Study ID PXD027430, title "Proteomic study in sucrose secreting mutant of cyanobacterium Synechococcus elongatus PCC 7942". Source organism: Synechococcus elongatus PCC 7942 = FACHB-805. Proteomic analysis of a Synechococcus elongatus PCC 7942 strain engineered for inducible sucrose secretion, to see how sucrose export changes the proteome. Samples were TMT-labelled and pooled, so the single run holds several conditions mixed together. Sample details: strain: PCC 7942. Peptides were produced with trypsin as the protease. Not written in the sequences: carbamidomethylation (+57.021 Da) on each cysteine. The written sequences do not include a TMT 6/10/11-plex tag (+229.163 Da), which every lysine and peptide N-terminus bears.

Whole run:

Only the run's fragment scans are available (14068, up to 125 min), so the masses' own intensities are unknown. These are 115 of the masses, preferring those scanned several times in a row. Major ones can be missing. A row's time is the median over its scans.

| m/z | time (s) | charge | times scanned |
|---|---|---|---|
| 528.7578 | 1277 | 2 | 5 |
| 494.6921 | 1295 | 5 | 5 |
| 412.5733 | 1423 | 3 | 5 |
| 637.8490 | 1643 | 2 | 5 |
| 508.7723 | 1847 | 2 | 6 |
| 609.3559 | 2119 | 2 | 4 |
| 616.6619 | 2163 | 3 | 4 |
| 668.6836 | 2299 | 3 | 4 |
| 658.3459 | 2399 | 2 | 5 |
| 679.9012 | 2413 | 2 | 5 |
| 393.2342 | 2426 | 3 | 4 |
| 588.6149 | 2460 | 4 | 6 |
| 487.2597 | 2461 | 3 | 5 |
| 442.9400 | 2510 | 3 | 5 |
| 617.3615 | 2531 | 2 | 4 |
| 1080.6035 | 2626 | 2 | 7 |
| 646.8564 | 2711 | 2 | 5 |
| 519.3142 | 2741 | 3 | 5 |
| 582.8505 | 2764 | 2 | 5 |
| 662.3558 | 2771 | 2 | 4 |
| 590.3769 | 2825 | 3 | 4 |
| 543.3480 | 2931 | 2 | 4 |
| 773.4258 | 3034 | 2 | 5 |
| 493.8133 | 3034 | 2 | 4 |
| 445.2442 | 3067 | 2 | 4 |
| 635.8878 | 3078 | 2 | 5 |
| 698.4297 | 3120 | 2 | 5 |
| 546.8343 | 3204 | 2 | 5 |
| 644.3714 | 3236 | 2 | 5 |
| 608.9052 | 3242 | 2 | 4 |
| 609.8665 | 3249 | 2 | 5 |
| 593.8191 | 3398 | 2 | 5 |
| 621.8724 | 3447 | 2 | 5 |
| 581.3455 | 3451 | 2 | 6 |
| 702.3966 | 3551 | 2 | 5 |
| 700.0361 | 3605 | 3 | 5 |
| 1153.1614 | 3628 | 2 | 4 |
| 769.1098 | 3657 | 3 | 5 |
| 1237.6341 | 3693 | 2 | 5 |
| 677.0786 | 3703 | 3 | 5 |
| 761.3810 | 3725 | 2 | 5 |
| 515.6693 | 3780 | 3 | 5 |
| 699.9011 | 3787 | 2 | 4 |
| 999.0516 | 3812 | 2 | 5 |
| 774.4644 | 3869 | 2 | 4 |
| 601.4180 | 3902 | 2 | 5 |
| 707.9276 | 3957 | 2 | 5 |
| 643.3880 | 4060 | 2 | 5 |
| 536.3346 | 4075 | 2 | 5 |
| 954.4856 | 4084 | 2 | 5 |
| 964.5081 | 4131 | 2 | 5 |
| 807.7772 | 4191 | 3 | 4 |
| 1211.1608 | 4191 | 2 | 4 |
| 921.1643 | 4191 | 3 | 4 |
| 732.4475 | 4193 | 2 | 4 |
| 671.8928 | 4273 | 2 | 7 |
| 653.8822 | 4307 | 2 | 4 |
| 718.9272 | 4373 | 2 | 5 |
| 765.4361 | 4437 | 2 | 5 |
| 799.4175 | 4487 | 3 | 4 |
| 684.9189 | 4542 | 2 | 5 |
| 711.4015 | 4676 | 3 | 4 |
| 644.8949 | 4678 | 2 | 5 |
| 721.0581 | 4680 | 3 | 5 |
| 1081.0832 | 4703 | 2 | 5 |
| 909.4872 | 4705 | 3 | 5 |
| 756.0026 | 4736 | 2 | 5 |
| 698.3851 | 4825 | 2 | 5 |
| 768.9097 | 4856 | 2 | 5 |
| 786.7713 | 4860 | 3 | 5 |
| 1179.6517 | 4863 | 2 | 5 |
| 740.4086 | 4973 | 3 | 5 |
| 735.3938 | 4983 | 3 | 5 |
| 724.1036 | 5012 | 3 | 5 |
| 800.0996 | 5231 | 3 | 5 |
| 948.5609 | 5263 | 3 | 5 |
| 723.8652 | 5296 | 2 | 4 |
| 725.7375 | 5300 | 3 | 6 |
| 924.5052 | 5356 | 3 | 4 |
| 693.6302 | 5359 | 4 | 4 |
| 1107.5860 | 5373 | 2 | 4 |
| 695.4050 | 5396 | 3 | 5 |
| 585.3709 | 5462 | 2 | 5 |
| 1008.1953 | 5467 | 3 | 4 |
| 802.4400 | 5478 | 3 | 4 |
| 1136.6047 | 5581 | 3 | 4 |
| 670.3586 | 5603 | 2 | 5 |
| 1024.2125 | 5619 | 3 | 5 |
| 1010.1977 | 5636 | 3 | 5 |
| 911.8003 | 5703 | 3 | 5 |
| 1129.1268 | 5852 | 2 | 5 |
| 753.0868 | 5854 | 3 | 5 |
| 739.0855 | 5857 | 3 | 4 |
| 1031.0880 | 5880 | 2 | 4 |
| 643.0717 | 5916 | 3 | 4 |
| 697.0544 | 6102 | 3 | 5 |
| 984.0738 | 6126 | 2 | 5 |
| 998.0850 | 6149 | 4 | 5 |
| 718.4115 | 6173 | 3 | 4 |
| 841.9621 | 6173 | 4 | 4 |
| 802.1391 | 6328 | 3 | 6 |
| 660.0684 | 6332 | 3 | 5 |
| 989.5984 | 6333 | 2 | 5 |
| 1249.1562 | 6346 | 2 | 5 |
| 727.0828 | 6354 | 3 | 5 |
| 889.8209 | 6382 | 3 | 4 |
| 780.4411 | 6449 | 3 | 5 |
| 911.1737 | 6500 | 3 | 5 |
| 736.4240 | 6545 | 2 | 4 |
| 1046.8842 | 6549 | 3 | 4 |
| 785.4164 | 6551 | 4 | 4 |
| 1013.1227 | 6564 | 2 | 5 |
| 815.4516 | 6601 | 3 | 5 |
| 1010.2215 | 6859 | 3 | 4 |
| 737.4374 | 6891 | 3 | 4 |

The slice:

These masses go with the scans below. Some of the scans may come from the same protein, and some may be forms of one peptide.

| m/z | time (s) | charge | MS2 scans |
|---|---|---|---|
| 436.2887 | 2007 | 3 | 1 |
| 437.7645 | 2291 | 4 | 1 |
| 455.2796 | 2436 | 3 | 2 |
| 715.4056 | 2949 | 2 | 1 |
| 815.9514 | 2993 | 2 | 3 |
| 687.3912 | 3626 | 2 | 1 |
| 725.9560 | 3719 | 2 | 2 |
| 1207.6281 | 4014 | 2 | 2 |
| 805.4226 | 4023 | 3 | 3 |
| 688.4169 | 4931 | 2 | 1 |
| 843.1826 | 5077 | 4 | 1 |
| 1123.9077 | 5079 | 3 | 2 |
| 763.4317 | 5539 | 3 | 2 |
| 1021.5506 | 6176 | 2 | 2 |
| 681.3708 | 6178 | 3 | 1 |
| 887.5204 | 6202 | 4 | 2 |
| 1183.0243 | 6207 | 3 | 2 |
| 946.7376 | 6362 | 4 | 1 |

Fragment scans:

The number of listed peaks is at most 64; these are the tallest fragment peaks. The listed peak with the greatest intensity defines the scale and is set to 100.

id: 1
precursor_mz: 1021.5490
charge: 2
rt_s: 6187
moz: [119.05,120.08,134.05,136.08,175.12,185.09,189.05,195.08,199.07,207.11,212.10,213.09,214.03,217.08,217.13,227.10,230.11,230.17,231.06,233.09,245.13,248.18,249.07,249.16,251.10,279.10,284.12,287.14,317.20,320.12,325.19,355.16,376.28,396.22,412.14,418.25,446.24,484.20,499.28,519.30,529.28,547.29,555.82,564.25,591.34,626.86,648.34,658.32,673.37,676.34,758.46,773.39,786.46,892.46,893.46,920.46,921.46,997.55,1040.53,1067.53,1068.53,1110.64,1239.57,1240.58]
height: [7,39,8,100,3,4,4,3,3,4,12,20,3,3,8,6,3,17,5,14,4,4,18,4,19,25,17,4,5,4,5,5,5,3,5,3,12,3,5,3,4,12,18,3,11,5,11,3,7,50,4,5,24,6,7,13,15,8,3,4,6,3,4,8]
Rank 1: LDSAGLPNLAAAVGSAAIDS
Chance of being right: 60%
Source protein: Dihydroorotate dehydrogenase (quinone) (pyrD, Q31RJ7), if the peptide is right
Fragment assignments:
- b5, 673.37
- b6, 786.46
- b8, 997.55
- b9, 1110.64
- a6, 758.46
- whole tag, 230.17

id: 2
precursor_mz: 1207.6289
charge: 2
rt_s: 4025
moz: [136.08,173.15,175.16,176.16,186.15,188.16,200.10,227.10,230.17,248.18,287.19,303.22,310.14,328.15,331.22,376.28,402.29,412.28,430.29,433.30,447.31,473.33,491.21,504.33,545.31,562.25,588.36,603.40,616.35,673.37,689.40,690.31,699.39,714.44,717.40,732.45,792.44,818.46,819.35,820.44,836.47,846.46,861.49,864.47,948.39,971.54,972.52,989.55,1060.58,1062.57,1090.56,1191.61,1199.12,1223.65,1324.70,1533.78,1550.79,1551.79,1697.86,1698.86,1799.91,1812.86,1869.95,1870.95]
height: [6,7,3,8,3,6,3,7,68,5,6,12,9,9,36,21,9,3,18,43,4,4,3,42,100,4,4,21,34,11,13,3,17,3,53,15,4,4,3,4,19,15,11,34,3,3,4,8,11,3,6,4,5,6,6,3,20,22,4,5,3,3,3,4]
Rank 1: TVDATFPETYAQEEVAGK
Chance of being right: 99%
Source protein: Trigger factor (tig, Q935Z3)
Fragment assignments:
- y1, 376.28
- y2, 433.30
- y3, 504.33
- y4, 603.40
- y5, 732.45
- y6, 861.49
- y7, 989.55
- y8, 1060.58
- y9, 1223.65
- y10, 1324.70
- y12, 1550.79
- y13, 1697.86
- y15, 1869.95
- b1, 331.22
- b2, 430.29
- b3, 545.31
- b4, 616.35
- b5, 717.40
- b6, 864.47
- b8, 1090.56
- b9, 1191.61
- y5-H2O, 714.44
- y7-H2O, 971.54
- y7-NH3, 972.52
- b2-H2O, 412.28
- b5-H2O, 699.39
- b6-H2O, 846.46
- a1, 303.22
- a2, 402.29
- a4, 588.36
- a5, 689.40
- a6, 836.47
- a8, 1062.57
- precursor-NH3++, 1199.12
- int. AQ, 200.10
- int. PE, 227.10
- int. PET-H2O, 310.14
- int. PET, 328.15
- int. PETY, 491.21
- int. PETYA, 562.25
- int. PETYAQ, 690.31
- imm Y, 136.08
- whole tag, 230.17
- y12 isotope, 1551.79
- y13 isotope, 1698.86
- y15 isotope, 1870.95

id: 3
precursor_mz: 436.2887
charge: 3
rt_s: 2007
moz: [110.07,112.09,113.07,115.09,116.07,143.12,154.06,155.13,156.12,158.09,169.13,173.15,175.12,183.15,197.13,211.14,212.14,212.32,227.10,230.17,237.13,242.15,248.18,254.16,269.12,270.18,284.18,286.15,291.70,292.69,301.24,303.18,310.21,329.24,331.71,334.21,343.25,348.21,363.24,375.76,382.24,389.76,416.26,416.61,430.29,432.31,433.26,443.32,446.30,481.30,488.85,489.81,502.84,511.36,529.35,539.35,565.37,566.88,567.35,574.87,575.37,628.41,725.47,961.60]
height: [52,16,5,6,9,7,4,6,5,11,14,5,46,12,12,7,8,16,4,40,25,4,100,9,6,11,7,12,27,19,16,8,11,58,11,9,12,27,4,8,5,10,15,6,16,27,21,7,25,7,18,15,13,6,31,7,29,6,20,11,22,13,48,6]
Rank 1: VPRPVLIQR
Chance of being right: 99%
Source protein: Trigger factor (tig, Q935Z3)
Fragment assignments:
- y1, 175.12
- y2, 303.18
- y3, 416.26
- y4, 529.35
- y5, 628.41
- y6, 725.47
- y6++, 363.24
- y8++, 489.81
- b1, 329.24
- b3++, 291.70
- b5++, 389.76
- b6++, 446.30
- b7++, 502.84
- b8++, 566.88
- y1-NH3, 158.09
- y2-NH3, 286.15
- y8-NH3, 961.60
- y8-NH3++, 481.30
- b3-NH3, 565.37
- b4-NH3++, 331.71
- a1, 301.24
- precursor-H2O+++, 430.29
- int. PV-CO, 169.13
- int. PV, 197.13
- int. IQ, 242.15
- int. PR, 254.16
- int. PVL, 310.21
- imm R-NH3, 112.09
- whole tag, 230.17

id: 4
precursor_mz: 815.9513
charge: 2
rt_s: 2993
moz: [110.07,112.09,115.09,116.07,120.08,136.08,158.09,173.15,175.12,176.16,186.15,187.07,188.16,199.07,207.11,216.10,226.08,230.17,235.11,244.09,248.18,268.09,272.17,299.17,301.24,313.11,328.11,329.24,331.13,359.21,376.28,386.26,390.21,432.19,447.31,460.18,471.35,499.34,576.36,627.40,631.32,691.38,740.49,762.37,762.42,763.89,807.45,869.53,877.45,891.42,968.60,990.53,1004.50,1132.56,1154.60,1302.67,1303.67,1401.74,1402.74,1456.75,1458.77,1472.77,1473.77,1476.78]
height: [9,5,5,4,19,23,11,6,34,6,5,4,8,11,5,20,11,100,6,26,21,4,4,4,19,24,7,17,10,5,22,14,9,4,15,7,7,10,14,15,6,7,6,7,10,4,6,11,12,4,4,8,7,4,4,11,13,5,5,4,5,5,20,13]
Rank 1: VGLQIEVSGEQSR
Chance of being right: 99%
Source protein: Trigger factor (tig, Q935Z3)
Fragment assignments:
- y1, 175.12
- y3, 390.21
- y7, 762.37
- y8, 891.42
- y9, 1004.50
- y10, 1132.56
- y12, 1302.67
- b1, 329.24
- b2, 386.26
- b3, 499.34
- b4, 627.40
- b5, 740.49
- b6, 869.53
- b7, 968.60
- y1-NH3, 158.09
- a1, 301.24
- a3, 471.35
- int. GLQ, 299.17
- imm R-NH3, 112.09
- whole tag, 230.17
- y12 isotope, 1303.67

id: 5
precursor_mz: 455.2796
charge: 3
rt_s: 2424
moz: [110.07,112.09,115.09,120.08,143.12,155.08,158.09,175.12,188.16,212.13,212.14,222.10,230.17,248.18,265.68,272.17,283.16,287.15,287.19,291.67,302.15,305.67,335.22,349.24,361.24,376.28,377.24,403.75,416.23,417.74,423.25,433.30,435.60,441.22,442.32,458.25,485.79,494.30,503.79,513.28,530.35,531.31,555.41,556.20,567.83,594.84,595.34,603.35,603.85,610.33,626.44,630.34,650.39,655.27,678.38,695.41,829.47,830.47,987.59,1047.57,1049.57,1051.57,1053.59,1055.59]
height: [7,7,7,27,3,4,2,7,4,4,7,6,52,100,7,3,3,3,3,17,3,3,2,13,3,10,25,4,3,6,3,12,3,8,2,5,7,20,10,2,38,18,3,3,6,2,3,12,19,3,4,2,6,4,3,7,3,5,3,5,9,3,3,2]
Rank 1: FPGFRPGK
Chance of being right: 99%
Source protein: Trigger factor (tig, Q935Z3)
Fragment assignments:
- y1, 376.28
- y2, 433.30
- y3, 530.35
- y3++, 265.68
- y7, 987.59
- y7++, 494.30
- b1, 377.24
- b3, 531.31
- b4, 678.38
- b5++, 417.74
- y4-NH3++, 335.22
- y7-NH3++, 485.79
- a1, 349.24
- a4, 650.39
- int. PGF, 302.15
- int. PGFR, 458.25
- imm R-NH3, 112.09
- imm F, 120.08
- whole tag, 230.17

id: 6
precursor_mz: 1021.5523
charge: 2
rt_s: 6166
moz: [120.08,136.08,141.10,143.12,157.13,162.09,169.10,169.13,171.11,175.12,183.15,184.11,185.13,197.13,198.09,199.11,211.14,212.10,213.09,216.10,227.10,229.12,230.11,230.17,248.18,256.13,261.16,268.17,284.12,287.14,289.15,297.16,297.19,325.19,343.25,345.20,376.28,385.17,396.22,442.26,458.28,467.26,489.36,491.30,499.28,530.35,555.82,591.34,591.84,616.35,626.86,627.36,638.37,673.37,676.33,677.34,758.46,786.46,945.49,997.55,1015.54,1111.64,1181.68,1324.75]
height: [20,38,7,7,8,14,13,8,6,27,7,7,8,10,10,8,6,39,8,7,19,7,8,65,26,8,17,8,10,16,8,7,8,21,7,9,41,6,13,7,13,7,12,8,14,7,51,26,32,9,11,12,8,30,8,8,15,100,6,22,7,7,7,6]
Rank 1: LDSAGLPNLAAAVGSAAIDS
Chance of being right: 90%
Source protein: Dihydroorotate dehydrogenase (quinone) (pyrD, Q31RJ7)
Fragment assignments:
- b1, 343.25
- b2, 458.28
- b4, 616.35
- b5, 673.37
- b6, 786.46
- b8, 997.55
- b10, 1181.68
- a6, 758.46
- whole tag, 230.17

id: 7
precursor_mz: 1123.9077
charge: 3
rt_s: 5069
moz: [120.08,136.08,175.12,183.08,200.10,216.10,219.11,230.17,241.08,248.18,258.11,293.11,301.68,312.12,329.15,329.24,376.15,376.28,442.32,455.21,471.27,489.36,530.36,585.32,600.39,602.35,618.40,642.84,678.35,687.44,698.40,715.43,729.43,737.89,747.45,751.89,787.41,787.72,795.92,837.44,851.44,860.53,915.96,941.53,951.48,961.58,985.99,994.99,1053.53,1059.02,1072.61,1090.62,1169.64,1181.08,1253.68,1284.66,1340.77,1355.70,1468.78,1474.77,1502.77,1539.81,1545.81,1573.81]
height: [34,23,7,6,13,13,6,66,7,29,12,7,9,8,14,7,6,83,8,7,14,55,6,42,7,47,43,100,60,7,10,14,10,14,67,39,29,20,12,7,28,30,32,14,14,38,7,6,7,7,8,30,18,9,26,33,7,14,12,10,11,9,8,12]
Rank 1: TRDLPELDDAFAQEASQYETIEELK
Chance of being right: 99%
Source protein: Trigger factor (tig, Q935Z3)
Fragment assignments:
- y1, 376.28
- y2, 489.36
- y3, 618.40
- y4, 747.45
- y5, 860.53
- y6, 961.58
- y7, 1090.62
- y8, 1253.68
- y10, 1468.78
- y11, 1539.81
- b3, 602.35
- b3++, 301.68
- b4, 715.43
- b6, 941.53
- b6++, 471.27
- b8, 1169.64
- b8++, 585.32
- b9, 1284.66
- b9++, 642.84
- b10, 1355.70
- b10++, 678.35
- b11, 1502.77
- b11++, 751.89
- b12, 1573.81
- b12++, 787.41
- b13++, 851.44
- b14++, 915.96
- b15++, 951.48
- b16++, 994.99
- b17++, 1059.02
- y3-H2O, 600.39
- y4-H2O, 729.43
- y7-H2O, 1072.61
- b4-NH3, 698.40
- b16-H2O++, 985.99
- a4, 687.44
- a11, 1474.77
- a12, 1545.81
- int. AQ, 200.10
- int. SQ, 216.10
- int. AF, 219.11
- int. QE, 258.11
- int. YE, 293.11
- int. AQE, 329.15
- int. DLPE, 455.21
- imm F, 120.08
- imm Y, 136.08
- whole tag, 230.17

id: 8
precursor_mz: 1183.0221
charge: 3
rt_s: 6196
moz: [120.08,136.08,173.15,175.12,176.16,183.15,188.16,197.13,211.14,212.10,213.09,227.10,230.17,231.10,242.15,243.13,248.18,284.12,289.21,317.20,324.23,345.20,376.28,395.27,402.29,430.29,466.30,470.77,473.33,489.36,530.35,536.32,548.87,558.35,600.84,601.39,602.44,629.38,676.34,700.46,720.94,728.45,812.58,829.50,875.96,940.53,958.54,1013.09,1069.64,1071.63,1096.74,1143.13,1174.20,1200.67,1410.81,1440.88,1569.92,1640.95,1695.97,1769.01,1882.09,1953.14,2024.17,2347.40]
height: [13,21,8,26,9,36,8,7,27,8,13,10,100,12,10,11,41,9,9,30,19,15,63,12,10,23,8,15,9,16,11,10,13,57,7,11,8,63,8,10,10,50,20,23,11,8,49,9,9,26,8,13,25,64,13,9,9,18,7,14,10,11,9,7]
Rank 1: SLQAVTELEPILAALQAENTEQRPLLLK
Chance of being right: 99%
Source protein: Dihydroorotate dehydrogenase (quinone) (pyrD, Q31RJ7)
Fragment assignments:
- y1, 376.28
- y2, 489.36
- y3, 602.44
- y5, 812.58
- y7, 1096.74
- y7++, 548.87
- y10, 1440.88
- y10++, 720.94
- y11, 1569.92
- y12, 1640.95
- y13, 1769.01
- y14, 1882.09
- y15, 1953.14
- y16, 2024.17
- y19, 2347.40
- y19++, 1174.20
- b1, 317.20
- b2, 430.29
- b3, 558.35
- b4, 629.38
- b5, 728.45
- b6, 829.50
- b7, 958.54
- b8, 1071.63
- b9, 1200.67
- b11, 1410.81
- b7-H2O, 940.53
- a1, 289.21
- a2, 402.29
- a3, 530.35
- a4, 601.39
- a5, 700.46
- int. PI-CO, 183.15
- int. PI, 211.14
- int. TE-H2O, 213.09
- int. EP, 227.10
- int. TE, 231.10
- int. LQ, 242.15
- int. EL, 243.13
- int. PIL, 324.23
- int. PILA, 395.27
- int. PILAA, 466.30
- whole tag, 230.17

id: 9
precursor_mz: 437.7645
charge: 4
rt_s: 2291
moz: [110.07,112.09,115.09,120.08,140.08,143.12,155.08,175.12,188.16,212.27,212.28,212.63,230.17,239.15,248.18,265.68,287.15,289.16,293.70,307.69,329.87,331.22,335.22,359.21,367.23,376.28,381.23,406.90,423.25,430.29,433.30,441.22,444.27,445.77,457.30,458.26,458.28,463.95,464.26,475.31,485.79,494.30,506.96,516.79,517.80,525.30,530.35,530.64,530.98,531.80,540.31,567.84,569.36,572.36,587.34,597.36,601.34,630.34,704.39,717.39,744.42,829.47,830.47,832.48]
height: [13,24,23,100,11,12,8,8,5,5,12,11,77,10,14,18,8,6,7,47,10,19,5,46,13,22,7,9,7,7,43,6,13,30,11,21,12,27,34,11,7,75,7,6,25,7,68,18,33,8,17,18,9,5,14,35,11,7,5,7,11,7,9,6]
Compared with scan 5, the neutral mass is about 384.21 Da heavier. The peaks in common include that scan's y1, y2, y3, y3++ and y7++.
Rank 1: EVRFPGFRPGK
Chance of being right: 99%
Source protein: Trigger factor (tig, Q935Z3)
Fragment assignments:
- y1, 376.28
- y2, 433.30
- y3, 530.35
- y3++, 265.68
- y6++, 445.77
- y7++, 494.30
- y7+++, 329.87
- y8++, 567.84
- y10+++, 463.95
- b1, 359.21
- b2, 458.28
- b3++, 307.69
- b4++, 381.23
- b6++, 458.26
- b7++, 531.80
- b8+++, 406.90
- y4-NH3++, 335.22
- y7-NH3++, 485.79
- b3-NH3, 597.36
- b4-NH3, 744.42
- b8-NH3++, 601.34
- a1, 331.22
- a2, 430.29
- int. PG, 155.08
- imm R-NH3, 112.09
- imm F, 120.08
- whole tag, 230.17

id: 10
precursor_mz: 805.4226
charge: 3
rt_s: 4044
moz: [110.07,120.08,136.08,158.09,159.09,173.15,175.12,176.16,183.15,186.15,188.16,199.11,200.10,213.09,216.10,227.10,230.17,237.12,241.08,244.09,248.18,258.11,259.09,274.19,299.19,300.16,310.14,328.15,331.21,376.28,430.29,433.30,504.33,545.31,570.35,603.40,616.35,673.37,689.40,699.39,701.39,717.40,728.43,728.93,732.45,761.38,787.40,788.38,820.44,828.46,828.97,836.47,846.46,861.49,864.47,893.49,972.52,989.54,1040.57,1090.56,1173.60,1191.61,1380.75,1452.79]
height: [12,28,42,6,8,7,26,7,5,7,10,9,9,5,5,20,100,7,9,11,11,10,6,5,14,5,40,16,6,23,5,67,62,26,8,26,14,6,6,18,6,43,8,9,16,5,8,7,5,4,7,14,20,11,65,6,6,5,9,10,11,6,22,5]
The same neutral mass as scan 2, at another charge and at about the same time. Recurring here: scan 2's b9, y1, y2, y3, y4, y5, y6 and y7.
Rank 1: TVDATFPETYAQEEVAGK
Chance of being right: 99%
Source protein: Trigger factor (tig, Q935Z3)
Fragment assignments:
- y1, 376.28
- y2, 433.30
- y3, 504.33
- y4, 603.40
- y5, 732.45
- y6, 861.49
- y7, 989.54
- b2, 430.29
- b3, 545.31
- b4, 616.35
- b5, 717.40
- b6, 864.47
- b8, 1090.56
- b9, 1191.61
- y7-NH3, 972.52
- b5-H2O, 699.39
- b6-H2O, 846.46
- b9-H2O, 1173.60
- a5, 689.40
- a6, 836.47
- int. PE-CO, 199.11
- int. AQ, 200.10
- int. PE, 227.10
- int. EE-H2O, 241.08
- int. QE, 258.11
- int. EE, 259.09
- int. EVA, 300.16
- int. PET-H2O, 310.14
- int. PET, 328.15
- imm F, 120.08
- imm Y, 136.08
- whole tag, 230.17

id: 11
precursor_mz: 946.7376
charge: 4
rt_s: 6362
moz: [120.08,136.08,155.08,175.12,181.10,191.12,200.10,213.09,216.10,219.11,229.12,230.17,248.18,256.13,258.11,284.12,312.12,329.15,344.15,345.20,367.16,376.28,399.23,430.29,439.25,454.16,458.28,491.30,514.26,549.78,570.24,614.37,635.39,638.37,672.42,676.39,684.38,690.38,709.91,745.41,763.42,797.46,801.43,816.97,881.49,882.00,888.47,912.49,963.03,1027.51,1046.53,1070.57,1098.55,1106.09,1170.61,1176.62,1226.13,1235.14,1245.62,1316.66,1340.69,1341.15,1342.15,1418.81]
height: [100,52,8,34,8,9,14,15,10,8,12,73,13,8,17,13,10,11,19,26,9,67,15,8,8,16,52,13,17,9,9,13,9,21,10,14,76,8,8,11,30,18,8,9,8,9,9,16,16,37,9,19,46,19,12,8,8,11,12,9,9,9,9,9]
Rank 1: DLPELDDAFAQEASQYETIEELKTALTER
Chance of being right: 99%
Source protein: Trigger factor (tig, Q935Z3)
Fragment assignments:
- y1, 175.12
- y6, 690.38
- y10, 1418.81
- y10++, 709.91
- y12++, 816.97
- y13++, 881.49
- y14++, 963.03
- y16++, 1070.57
- y17++, 1106.09
- y18++, 1170.61
- b1, 345.20
- b2, 458.28
- b4, 684.38
- b5, 797.46
- b6, 912.49
- b7, 1027.51
- b8, 1098.55
- b9, 1245.62
- b10, 1316.66
- y19-NH3++, 1226.13
- a2, 430.29
- int. AF-CO, 191.12
- int. AQ, 200.10
- int. SQ, 216.10
- int. AF, 219.11
- int. LD, 229.12
- int. QE, 258.11
- int. AQE, 329.15
- int. LDD, 344.15
- int. PELDD, 570.24
- imm F, 120.08
- imm Y, 136.08
- whole tag, 230.17
- y13++ isotope, 882.00

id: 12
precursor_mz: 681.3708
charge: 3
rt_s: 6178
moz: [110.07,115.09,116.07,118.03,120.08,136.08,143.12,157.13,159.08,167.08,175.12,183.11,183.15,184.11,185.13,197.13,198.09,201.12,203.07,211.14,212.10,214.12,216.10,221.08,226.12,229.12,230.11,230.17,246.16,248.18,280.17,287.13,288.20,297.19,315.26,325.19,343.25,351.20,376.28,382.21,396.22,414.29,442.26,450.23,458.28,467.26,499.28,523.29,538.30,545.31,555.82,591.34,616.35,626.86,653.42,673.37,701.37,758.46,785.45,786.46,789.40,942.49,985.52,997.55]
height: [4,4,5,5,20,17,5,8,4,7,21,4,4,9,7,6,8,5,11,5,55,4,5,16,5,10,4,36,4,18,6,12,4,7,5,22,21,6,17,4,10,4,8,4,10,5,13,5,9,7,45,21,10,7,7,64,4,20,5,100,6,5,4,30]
The same neutral mass as scan 6, at another charge and at about the same time. Recurring here: scan 6's b1, b2, b4, b5, b6 and b8.
Rank 1: LDSAGLPNLAAAVGSAAIDS
Chance of being right: 90%
Source protein: Dihydroorotate dehydrogenase (quinone) (pyrD, Q31RJ7)
Fragment assignments:
- y2, 221.08
- b1, 343.25
- b2, 458.28
- b3, 545.31
- b4, 616.35
- b5, 673.37
- b6, 786.46
- b8, 997.55
- y2-H2O, 203.07
- a1, 315.26
- a6, 758.46
- int. SAG-H2O, 198.09
- int. SAA-H2O, 212.10
- int. AAA, 214.12
- int. SAG, 216.10
- int. SAA, 230.11
- int. GSAA, 287.13
- int. LPN, 325.19
- int. GLPN, 382.21
- int. PNLA, 396.22
- int. PNLAA, 467.26
- int. PNLAAA, 538.30
- whole tag, 230.17

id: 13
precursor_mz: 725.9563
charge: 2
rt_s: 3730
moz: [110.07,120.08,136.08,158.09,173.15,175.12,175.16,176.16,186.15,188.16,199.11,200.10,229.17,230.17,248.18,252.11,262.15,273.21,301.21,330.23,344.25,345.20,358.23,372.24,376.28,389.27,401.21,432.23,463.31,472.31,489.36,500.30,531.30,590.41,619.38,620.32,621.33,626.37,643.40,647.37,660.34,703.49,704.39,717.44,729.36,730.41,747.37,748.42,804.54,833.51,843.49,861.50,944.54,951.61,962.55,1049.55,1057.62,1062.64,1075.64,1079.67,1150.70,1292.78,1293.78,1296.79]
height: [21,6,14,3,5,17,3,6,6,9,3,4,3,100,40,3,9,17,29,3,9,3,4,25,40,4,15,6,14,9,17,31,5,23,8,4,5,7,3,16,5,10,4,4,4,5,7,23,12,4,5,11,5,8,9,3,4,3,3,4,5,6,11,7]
Rank 1: AAQFTITLK
Chance of being right: 99%
Source protein: Trigger factor (tig, Q935Z3)
Fragment assignments:
- y1, 376.28
- y2, 489.36
- y3, 590.41
- y4, 703.49
- y5, 804.54
- y6, 951.61
- y7, 1079.67
- y8, 1150.70
- b1, 301.21
- b2, 372.24
- b3, 500.30
- b4, 647.37
- b5, 748.42
- b6, 861.50
- b7, 962.55
- b8, 1075.64
- y7-NH3, 1062.64
- b5-H2O, 730.41
- b6-H2O, 843.49
- b7-H2O, 944.54
- b8-H2O, 1057.62
- a1, 273.21
- a2, 344.25
- a3, 472.31
- a4, 619.38
- a6, 833.51
- precursor-NH3++, 717.44
- int. AQ, 200.10
- imm F, 120.08
- whole tag, 230.17

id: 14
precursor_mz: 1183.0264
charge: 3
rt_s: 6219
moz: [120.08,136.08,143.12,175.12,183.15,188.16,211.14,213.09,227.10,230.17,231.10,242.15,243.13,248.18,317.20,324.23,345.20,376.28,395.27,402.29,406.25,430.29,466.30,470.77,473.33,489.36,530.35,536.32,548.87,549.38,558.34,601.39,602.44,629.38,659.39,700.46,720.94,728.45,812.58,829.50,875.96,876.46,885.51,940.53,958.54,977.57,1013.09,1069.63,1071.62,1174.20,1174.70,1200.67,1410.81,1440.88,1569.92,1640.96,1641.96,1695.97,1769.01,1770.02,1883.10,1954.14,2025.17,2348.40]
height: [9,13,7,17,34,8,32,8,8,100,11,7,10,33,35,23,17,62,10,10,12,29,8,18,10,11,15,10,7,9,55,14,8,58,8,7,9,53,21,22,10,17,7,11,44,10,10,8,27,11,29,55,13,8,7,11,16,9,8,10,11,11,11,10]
The same precursor as scan 8 and at about the same time. Recurring here: scan 8's y5, y7++, y10, y10++, y11, y12, y13 and y19++.
Rank 1: SLQAVTELEPILAALQAENTEQRPLLLK
Chance of being right: 99%
Source protein: Dihydroorotate dehydrogenase (quinone) (pyrD, Q31RJ7)
Fragment assignments:
- y1, 376.28
- y2, 489.36
- y3, 602.44
- y5, 812.58
- y7++, 548.87
- y10, 1440.88
- y10++, 720.94
- y11, 1569.92
- y12, 1640.96
- y13, 1769.01
- y19++, 1174.20
- b1, 317.20
- b2, 430.29
- b3, 558.34
- b4, 629.38
- b5, 728.45
- b6, 829.50
- b7, 958.54
- b8, 1071.62
- b9, 1200.67
- b11, 1410.81
- b7-H2O, 940.53
- a2, 402.29
- a3, 530.35
- a4, 601.39
- int. PI-CO, 183.15
- int. PI, 211.14
- int. TE-H2O, 213.09
- int. EP, 227.10
- int. TE, 231.10
- int. LQ, 242.15
- int. EL, 243.13
- int. PIL, 324.23
- int. PILA, 395.27
- int. PILAA, 466.30
- whole tag, 230.17
- y7++ isotope, 549.38
- y19++ isotope, 1174.70
- y12 isotope, 1641.96
- y13 isotope, 1770.02

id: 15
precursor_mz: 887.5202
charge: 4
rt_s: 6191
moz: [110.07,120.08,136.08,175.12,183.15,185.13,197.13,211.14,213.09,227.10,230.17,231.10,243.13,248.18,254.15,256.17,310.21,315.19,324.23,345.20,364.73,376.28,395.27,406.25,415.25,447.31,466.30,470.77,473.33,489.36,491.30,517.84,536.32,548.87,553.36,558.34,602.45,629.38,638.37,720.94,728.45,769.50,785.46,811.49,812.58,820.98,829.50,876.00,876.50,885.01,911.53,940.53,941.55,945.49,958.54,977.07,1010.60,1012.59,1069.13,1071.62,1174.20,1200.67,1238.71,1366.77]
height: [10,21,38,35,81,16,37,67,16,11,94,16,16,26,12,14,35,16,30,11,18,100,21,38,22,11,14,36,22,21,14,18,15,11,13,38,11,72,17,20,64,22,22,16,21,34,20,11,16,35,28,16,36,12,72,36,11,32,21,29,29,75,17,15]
The same neutral mass as scan 14, at another charge and at about the same time. Shared peaks include scan 14's b9, y1, y2, y3, y5, y7++, y10++ and y19++.
Rank 1: SLQAVTELEPILAALQAENTEQRPLLLK
Chance of being right: 99%
Source protein: Dihydroorotate dehydrogenase (quinone) (pyrD, Q31RJ7)
Fragment assignments:
- y1, 376.28
- y2, 489.36
- y3, 602.45
- y5, 812.58
- y7++, 548.87
- y10++, 720.94
- y11++, 785.46
- y12++, 820.98
- y13++, 885.01
- y14++, 941.55
- y15++, 977.07
- y16++, 1012.59
- y17++, 1069.13
- y19++, 1174.20
- y20++, 1238.71
- b3, 558.34
- b4, 629.38
- b5, 728.45
- b6, 829.50
- b7, 958.54
- b8, 1071.62
- b9, 1200.67
- y13-H2O++, 876.00
- y13-NH3++, 876.50
- b6-H2O, 811.49
- int. PI-CO, 183.15
- int. LA, 185.13
- int. PI, 211.14
- int. TE-H2O, 213.09
- int. EP, 227.10
- int. TE, 231.10
- int. EL, 243.13
- int. LAA, 256.17
- int. PIL, 324.23
- int. PILA, 395.27
- int. PILAA, 466.30
- whole tag, 230.17

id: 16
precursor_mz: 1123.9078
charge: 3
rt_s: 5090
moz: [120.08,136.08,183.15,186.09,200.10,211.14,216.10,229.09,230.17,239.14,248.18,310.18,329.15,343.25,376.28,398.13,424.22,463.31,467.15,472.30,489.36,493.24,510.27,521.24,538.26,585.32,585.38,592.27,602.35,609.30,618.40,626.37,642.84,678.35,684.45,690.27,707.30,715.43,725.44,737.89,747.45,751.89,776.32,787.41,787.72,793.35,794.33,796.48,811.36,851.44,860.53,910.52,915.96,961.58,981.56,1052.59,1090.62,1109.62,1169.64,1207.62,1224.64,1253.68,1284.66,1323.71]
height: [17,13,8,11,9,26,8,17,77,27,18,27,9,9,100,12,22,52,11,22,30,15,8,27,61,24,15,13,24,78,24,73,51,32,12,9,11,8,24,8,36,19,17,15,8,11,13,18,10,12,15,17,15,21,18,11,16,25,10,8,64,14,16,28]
The same precursor as scan 7 and at about the same time. Shared peaks include scan 7's y1, y2, y3, y4, y5, y6, y7 and y8.
Rank 1: TRDLPELDDAFAQEASQYETIEELK
Chance of being right: 99%
Source protein: Trigger factor (tig, Q935Z3)
Fragment assignments:
- y1, 376.28
- y2, 489.36
- y3, 618.40
- y4, 747.45
- y5, 860.53
- y6, 961.58
- y7, 1090.62
- y8, 1253.68
- b3, 602.35
- b4, 715.43
- b8, 1169.64
- b8++, 585.32
- b9, 1284.66
- b9++, 642.84
- b10++, 678.35
- b11++, 751.89
- b12++, 787.41
- b13++, 851.44
- b14++, 915.96
- int. AQE, 329.15
- imm F, 120.08
- imm Y, 136.08
- whole tag, 230.17

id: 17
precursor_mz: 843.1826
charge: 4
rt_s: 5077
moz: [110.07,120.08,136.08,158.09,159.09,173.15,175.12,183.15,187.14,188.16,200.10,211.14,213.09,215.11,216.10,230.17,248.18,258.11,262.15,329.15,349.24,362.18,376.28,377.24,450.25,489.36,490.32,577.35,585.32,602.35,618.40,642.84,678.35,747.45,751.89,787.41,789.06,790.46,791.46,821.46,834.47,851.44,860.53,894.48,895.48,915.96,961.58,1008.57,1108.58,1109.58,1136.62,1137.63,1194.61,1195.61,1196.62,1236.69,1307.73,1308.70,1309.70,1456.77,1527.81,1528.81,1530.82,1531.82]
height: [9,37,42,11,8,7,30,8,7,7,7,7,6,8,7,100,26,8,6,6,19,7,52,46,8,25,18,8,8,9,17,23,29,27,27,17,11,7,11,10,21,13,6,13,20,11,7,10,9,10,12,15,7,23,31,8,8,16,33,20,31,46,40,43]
Same neutral mass as scan 7, at another charge and at about the same time. The peaks in common include scan 7's b13++, b14++, y1, y2, y3, y4, y5 and y6.
Rank 1: TRDLPELDDAFAQEASQYETIEELK
Chance of being right: 99%
Source protein: Trigger factor (tig, Q935Z3)
Fragment assignments:
- y1, 376.28
- y2, 489.36
- y3, 618.40
- y4, 747.45
- y5, 860.53
- y6, 961.58
- b3, 602.35
- b8++, 585.32
- b9++, 642.84
- b10++, 678.35
- b11++, 751.89
- b12++, 787.41
- b13++, 851.44
- b14++, 915.96
- int. AQE, 329.15
- imm F, 120.08
- imm Y, 136.08
- whole tag, 230.17
Likely interfering peptide: FLSSTELQVAFGR/2 at m/z 842.47, with y1 175.12, y4 450.25, b2 490.32, b3 577.35, y7 790.46, b6 894.48, y11 1194.61

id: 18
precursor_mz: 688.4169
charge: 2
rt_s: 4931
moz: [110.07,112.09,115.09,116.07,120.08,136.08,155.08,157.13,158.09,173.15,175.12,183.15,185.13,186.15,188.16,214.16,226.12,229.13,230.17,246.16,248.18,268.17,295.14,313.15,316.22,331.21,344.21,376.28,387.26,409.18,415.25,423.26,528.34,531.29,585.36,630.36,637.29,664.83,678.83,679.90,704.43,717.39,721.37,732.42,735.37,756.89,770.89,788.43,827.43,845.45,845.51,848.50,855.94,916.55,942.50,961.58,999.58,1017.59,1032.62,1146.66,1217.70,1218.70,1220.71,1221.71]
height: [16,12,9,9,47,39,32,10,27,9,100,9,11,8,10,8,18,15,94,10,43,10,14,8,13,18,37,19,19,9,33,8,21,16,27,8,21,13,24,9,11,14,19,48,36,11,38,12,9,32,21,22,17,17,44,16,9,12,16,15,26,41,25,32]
Rank 1: NALGFLATLAR
Chance of being right: 99%
Source protein: Dihydroorotate dehydrogenase (quinone) (pyrD, Q31RJ7)
Fragment assignments:
- y1, 175.12
- y2, 246.16
- y8, 848.50
- y9, 961.58
- y10, 1032.62
- b1, 344.21
- b2, 415.25
- b3, 528.34
- b4, 585.36
- b5, 732.42
- b6, 845.51
- b7, 916.55
- b8, 1017.59
- y1-NH3, 158.09
- y2-NH3, 229.13
- b8-H2O, 999.58
- a1, 316.22
- a2, 387.26
- a5, 704.43
- precursor-NH3++, 679.90
- imm R-NH3, 112.09
- imm F, 120.08
- whole tag, 230.17

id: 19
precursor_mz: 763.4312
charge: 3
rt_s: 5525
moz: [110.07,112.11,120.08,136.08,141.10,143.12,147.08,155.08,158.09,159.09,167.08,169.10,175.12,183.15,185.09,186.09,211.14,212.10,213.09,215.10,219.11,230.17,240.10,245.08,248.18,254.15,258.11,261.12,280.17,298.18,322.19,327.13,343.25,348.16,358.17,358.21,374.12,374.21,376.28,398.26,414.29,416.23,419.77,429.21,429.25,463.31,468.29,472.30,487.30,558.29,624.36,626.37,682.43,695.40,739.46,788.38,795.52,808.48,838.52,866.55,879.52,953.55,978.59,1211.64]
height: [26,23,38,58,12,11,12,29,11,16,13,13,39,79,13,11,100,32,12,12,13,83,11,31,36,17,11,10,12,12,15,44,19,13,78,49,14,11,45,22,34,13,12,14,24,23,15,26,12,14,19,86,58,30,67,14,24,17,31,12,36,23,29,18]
Rank 1: IAPDLVDEEVVAIAHLAQR
Chance of being right: 99%
Source protein: Dihydroorotate dehydrogenase (quinone) (pyrD, Q31RJ7)
Fragment assignments:
- y1, 175.12
- y3, 374.21
- y4, 487.30
- y5, 624.36
- y6, 695.40
- y7, 808.48
- y8, 879.52
- y9, 978.59
- b1, 343.25
- b2, 414.29
- b4, 626.37
- b5, 739.46
- b6, 838.52
- b7, 953.55
- b9, 1211.64
- y1-NH3, 158.09
- int. IAH, 322.19
- int. DEE, 374.12
- imm H, 110.07
- whole tag, 230.17

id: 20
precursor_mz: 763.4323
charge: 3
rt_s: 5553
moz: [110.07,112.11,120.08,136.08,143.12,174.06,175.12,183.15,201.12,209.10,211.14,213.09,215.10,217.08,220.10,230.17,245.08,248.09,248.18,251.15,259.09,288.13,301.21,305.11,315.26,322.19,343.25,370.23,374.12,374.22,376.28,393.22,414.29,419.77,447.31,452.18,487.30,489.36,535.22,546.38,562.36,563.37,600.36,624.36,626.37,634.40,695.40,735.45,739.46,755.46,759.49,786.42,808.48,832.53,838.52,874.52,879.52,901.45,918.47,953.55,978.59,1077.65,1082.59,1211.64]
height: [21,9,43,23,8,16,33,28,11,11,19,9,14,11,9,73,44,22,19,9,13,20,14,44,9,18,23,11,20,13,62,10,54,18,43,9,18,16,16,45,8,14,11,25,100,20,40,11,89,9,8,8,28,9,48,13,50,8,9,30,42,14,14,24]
Same precursor as scan 19 and at about the same time. Shared peaks include scan 19's y1, y3, y4, y5, y6, y7, y8 and y9.
Rank 1: IAPDLVDEEVVAIAHLAQR
Chance of being right: 99%
Source protein: Dihydroorotate dehydrogenase (quinone) (pyrD, Q31RJ7)
Fragment assignments:
- y1, 175.12
- y3, 374.22
- y4, 487.30
- y5, 624.36
- y6, 695.40
- y7, 808.48
- y8, 879.52
- y9, 978.59
- y10, 1077.65
- b1, 343.25
- b2, 414.29
- b4, 626.37
- b5, 739.46
- b6, 838.52
- b7, 953.55
- b8, 1082.59
- b9, 1211.64
- a1, 315.26
- int. AH, 209.10
- int. PD, 213.09
- int. VD, 215.10
- int. DE-CO, 217.08
- int. DE, 245.08
- int. HL, 251.15
- int. EE, 259.09
- int. IAH, 322.19
- int. DEE, 374.12
- int. AIAH, 393.22
- imm H, 110.07
- whole tag, 230.17

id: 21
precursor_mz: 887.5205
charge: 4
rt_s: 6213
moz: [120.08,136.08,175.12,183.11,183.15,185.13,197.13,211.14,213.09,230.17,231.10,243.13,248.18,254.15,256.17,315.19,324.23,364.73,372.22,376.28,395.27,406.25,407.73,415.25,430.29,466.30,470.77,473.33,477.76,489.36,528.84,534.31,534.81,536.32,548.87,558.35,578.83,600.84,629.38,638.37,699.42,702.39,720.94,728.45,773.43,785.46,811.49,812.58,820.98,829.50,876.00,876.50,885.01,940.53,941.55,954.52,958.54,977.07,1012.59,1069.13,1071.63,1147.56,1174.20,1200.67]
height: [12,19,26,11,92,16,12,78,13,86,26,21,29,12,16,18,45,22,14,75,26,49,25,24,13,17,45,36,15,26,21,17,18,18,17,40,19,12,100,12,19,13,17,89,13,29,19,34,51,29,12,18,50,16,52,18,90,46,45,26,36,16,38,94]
The same precursor as scan 15 and at about the same time. The peaks in common include scan 15's y11++, y12++, y13++, y14++, y15++, y16++, y17++ and y19++.
Rank 1: SLQAVTELEPILAALQAENTEQRPLLLK
Chance of being right: 99%
Source protein: Dihydroorotate dehydrogenase (quinone) (pyrD, Q31RJ7)
Fragment assignments:
- y1, 376.28
- y2, 489.36
- y5, 812.58
- y7++, 548.87
- y10++, 720.94
- y11++, 785.46
- y12++, 820.98
- y13++, 885.01
- y14++, 941.55
- y15++, 977.07
- y16++, 1012.59
- y17++, 1069.13
- y19++, 1174.20
- b2, 430.29
- b3, 558.35
- b4, 629.38
- b5, 728.45
- b6, 829.50
- b7, 958.54
- b8, 1071.63
- b9, 1200.67
- y13-H2O++, 876.00
- y13-NH3++, 876.50
- b6-H2O, 811.49
- int. PI-CO, 183.15
- int. LA, 185.13
- int. PI, 211.14
- int. TE-H2O, 213.09
- int. TE, 231.10
- int. EL, 243.13
- int. LAA, 256.17
- int. PIL, 324.23
- int. PILA, 395.27
- int. PILAA, 466.30
- whole tag, 230.17

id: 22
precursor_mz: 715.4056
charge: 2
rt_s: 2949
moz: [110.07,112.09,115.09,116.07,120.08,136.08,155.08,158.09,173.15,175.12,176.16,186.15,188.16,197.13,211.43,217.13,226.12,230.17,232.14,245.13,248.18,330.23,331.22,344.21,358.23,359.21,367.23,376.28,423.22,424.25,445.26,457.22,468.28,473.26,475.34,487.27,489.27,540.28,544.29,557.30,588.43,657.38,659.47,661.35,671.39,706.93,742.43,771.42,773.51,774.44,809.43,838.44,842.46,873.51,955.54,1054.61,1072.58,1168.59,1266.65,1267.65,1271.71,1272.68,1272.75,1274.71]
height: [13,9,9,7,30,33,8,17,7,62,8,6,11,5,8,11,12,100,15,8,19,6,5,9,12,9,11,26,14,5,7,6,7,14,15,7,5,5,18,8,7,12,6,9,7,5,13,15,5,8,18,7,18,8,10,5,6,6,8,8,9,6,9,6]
Rank 1: QMATLVPVEGR
Chance of being right: 99%
Source protein: Trigger factor (tig, Q935Z3)
Fragment assignments:
- y1, 175.12
- y2, 232.14
- y5, 557.30
- y10, 1072.58
- b1, 358.23
- b2, 489.27
- b4, 661.35
- b5, 774.44
- b6, 873.51
- y1-NH3, 158.09
- y5-NH3, 540.28
- a1, 330.23
- imm R-NH3, 112.09
- whole tag, 230.17
Likely interfering peptide: NEALNAIVK/2 at m/z 715.44, with y1 376.28, b2 473.26, y2 475.34, b3 544.29, y3 588.43, b4 657.38, y4 659.47, b5 771.42, y5 773.51, b6 842.46, b7 955.54, b8 1054.61

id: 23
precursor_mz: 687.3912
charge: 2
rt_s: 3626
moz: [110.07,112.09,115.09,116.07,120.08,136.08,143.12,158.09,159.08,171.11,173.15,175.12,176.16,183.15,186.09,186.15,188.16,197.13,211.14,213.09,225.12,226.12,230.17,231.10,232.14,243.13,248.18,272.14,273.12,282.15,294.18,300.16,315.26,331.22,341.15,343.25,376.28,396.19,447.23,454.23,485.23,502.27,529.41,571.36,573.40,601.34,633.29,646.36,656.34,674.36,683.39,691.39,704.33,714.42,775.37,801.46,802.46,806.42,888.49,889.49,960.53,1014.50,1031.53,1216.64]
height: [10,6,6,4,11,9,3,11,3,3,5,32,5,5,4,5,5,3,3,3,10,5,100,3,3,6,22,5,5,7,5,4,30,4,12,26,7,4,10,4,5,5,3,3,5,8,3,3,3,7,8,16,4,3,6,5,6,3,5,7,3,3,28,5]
Rank 1: IPQDLAAFNR
Chance of being right: 90%
Source protein: Dihydroorotate dehydrogenase (quinone) (pyrD, Q31RJ7)
Fragment assignments:
- y1, 175.12
- y6, 691.39
- y7, 806.42
- y9, 1031.53
- b1, 343.25
- b4, 683.39
- y1-NH3, 158.09
- y2-NH3, 272.14
- y6-NH3, 674.36
- y9-NH3, 1014.50
- a1, 315.26
- int. DLA, 300.16
- int. PQD, 341.15
- int. PQDL, 454.23
- imm R-NH3, 112.09
- imm F, 120.08
- whole tag, 230.17

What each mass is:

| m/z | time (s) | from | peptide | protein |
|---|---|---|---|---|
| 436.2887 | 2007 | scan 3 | VPRPVLIQR | tig |
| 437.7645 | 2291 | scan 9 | EVRFPGFRPGK | tig |
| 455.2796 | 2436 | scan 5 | FPGFRPGK | tig |
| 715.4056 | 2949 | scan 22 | QMATLVPVEGR | tig |
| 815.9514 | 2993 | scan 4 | VGLQIEVSGEQSR | tig |
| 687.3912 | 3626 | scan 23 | IPQDLAAFNR | pyrD |
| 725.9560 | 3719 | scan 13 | AAQFTITLK | tig |
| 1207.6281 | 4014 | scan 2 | TVDATFPETYAQEEVAGK | tig |
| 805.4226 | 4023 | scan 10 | TVDATFPETYAQEEVAGK | tig |
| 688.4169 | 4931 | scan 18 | NALGFLATLAR | pyrD |
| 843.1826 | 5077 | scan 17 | TRDLPELDDAFAQEASQYETIEELK | tig |
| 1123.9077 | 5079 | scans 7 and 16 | TRDLPELDDAFAQEASQYETIEELK | tig |
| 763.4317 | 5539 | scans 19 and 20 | IAPDLVDEEVVAIAHLAQR | pyrD |
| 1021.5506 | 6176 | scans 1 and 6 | LDSAGLPNLAAAVGSAAIDS | pyrD |
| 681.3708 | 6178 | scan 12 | LDSAGLPNLAAAVGSAAIDS | pyrD |
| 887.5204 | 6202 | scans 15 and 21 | SLQAVTELEPILAALQAENTEQRPLLLK | pyrD |
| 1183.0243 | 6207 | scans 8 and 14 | SLQAVTELEPILAALQAENTEQRPLLLK | pyrD |
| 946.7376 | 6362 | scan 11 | DLPELDDAFAQEASQYETIEELKTALTER | tig |

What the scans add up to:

- Scans 2, 3, 4, 5, 7, 9, 10, 11, 13, 16, 17 and 22: 9 peptides of Trigger factor (tig, Q935Z3). These scans cover residues 15-27, 40-59, 156-166, 224-250 and 254-284 of its 474 residues.
- Scans 6, 8, 12, 14, 15, 18, 19, 20, 21 and 23: 5 peptides of Dihydroorotate dehydrogenase (quinone) (pyrD, Q31RJ7). These scans cover residues 26-36, 118-127, 202-248 and 359-378 of its 378 residues. Scan 1 may belong here too.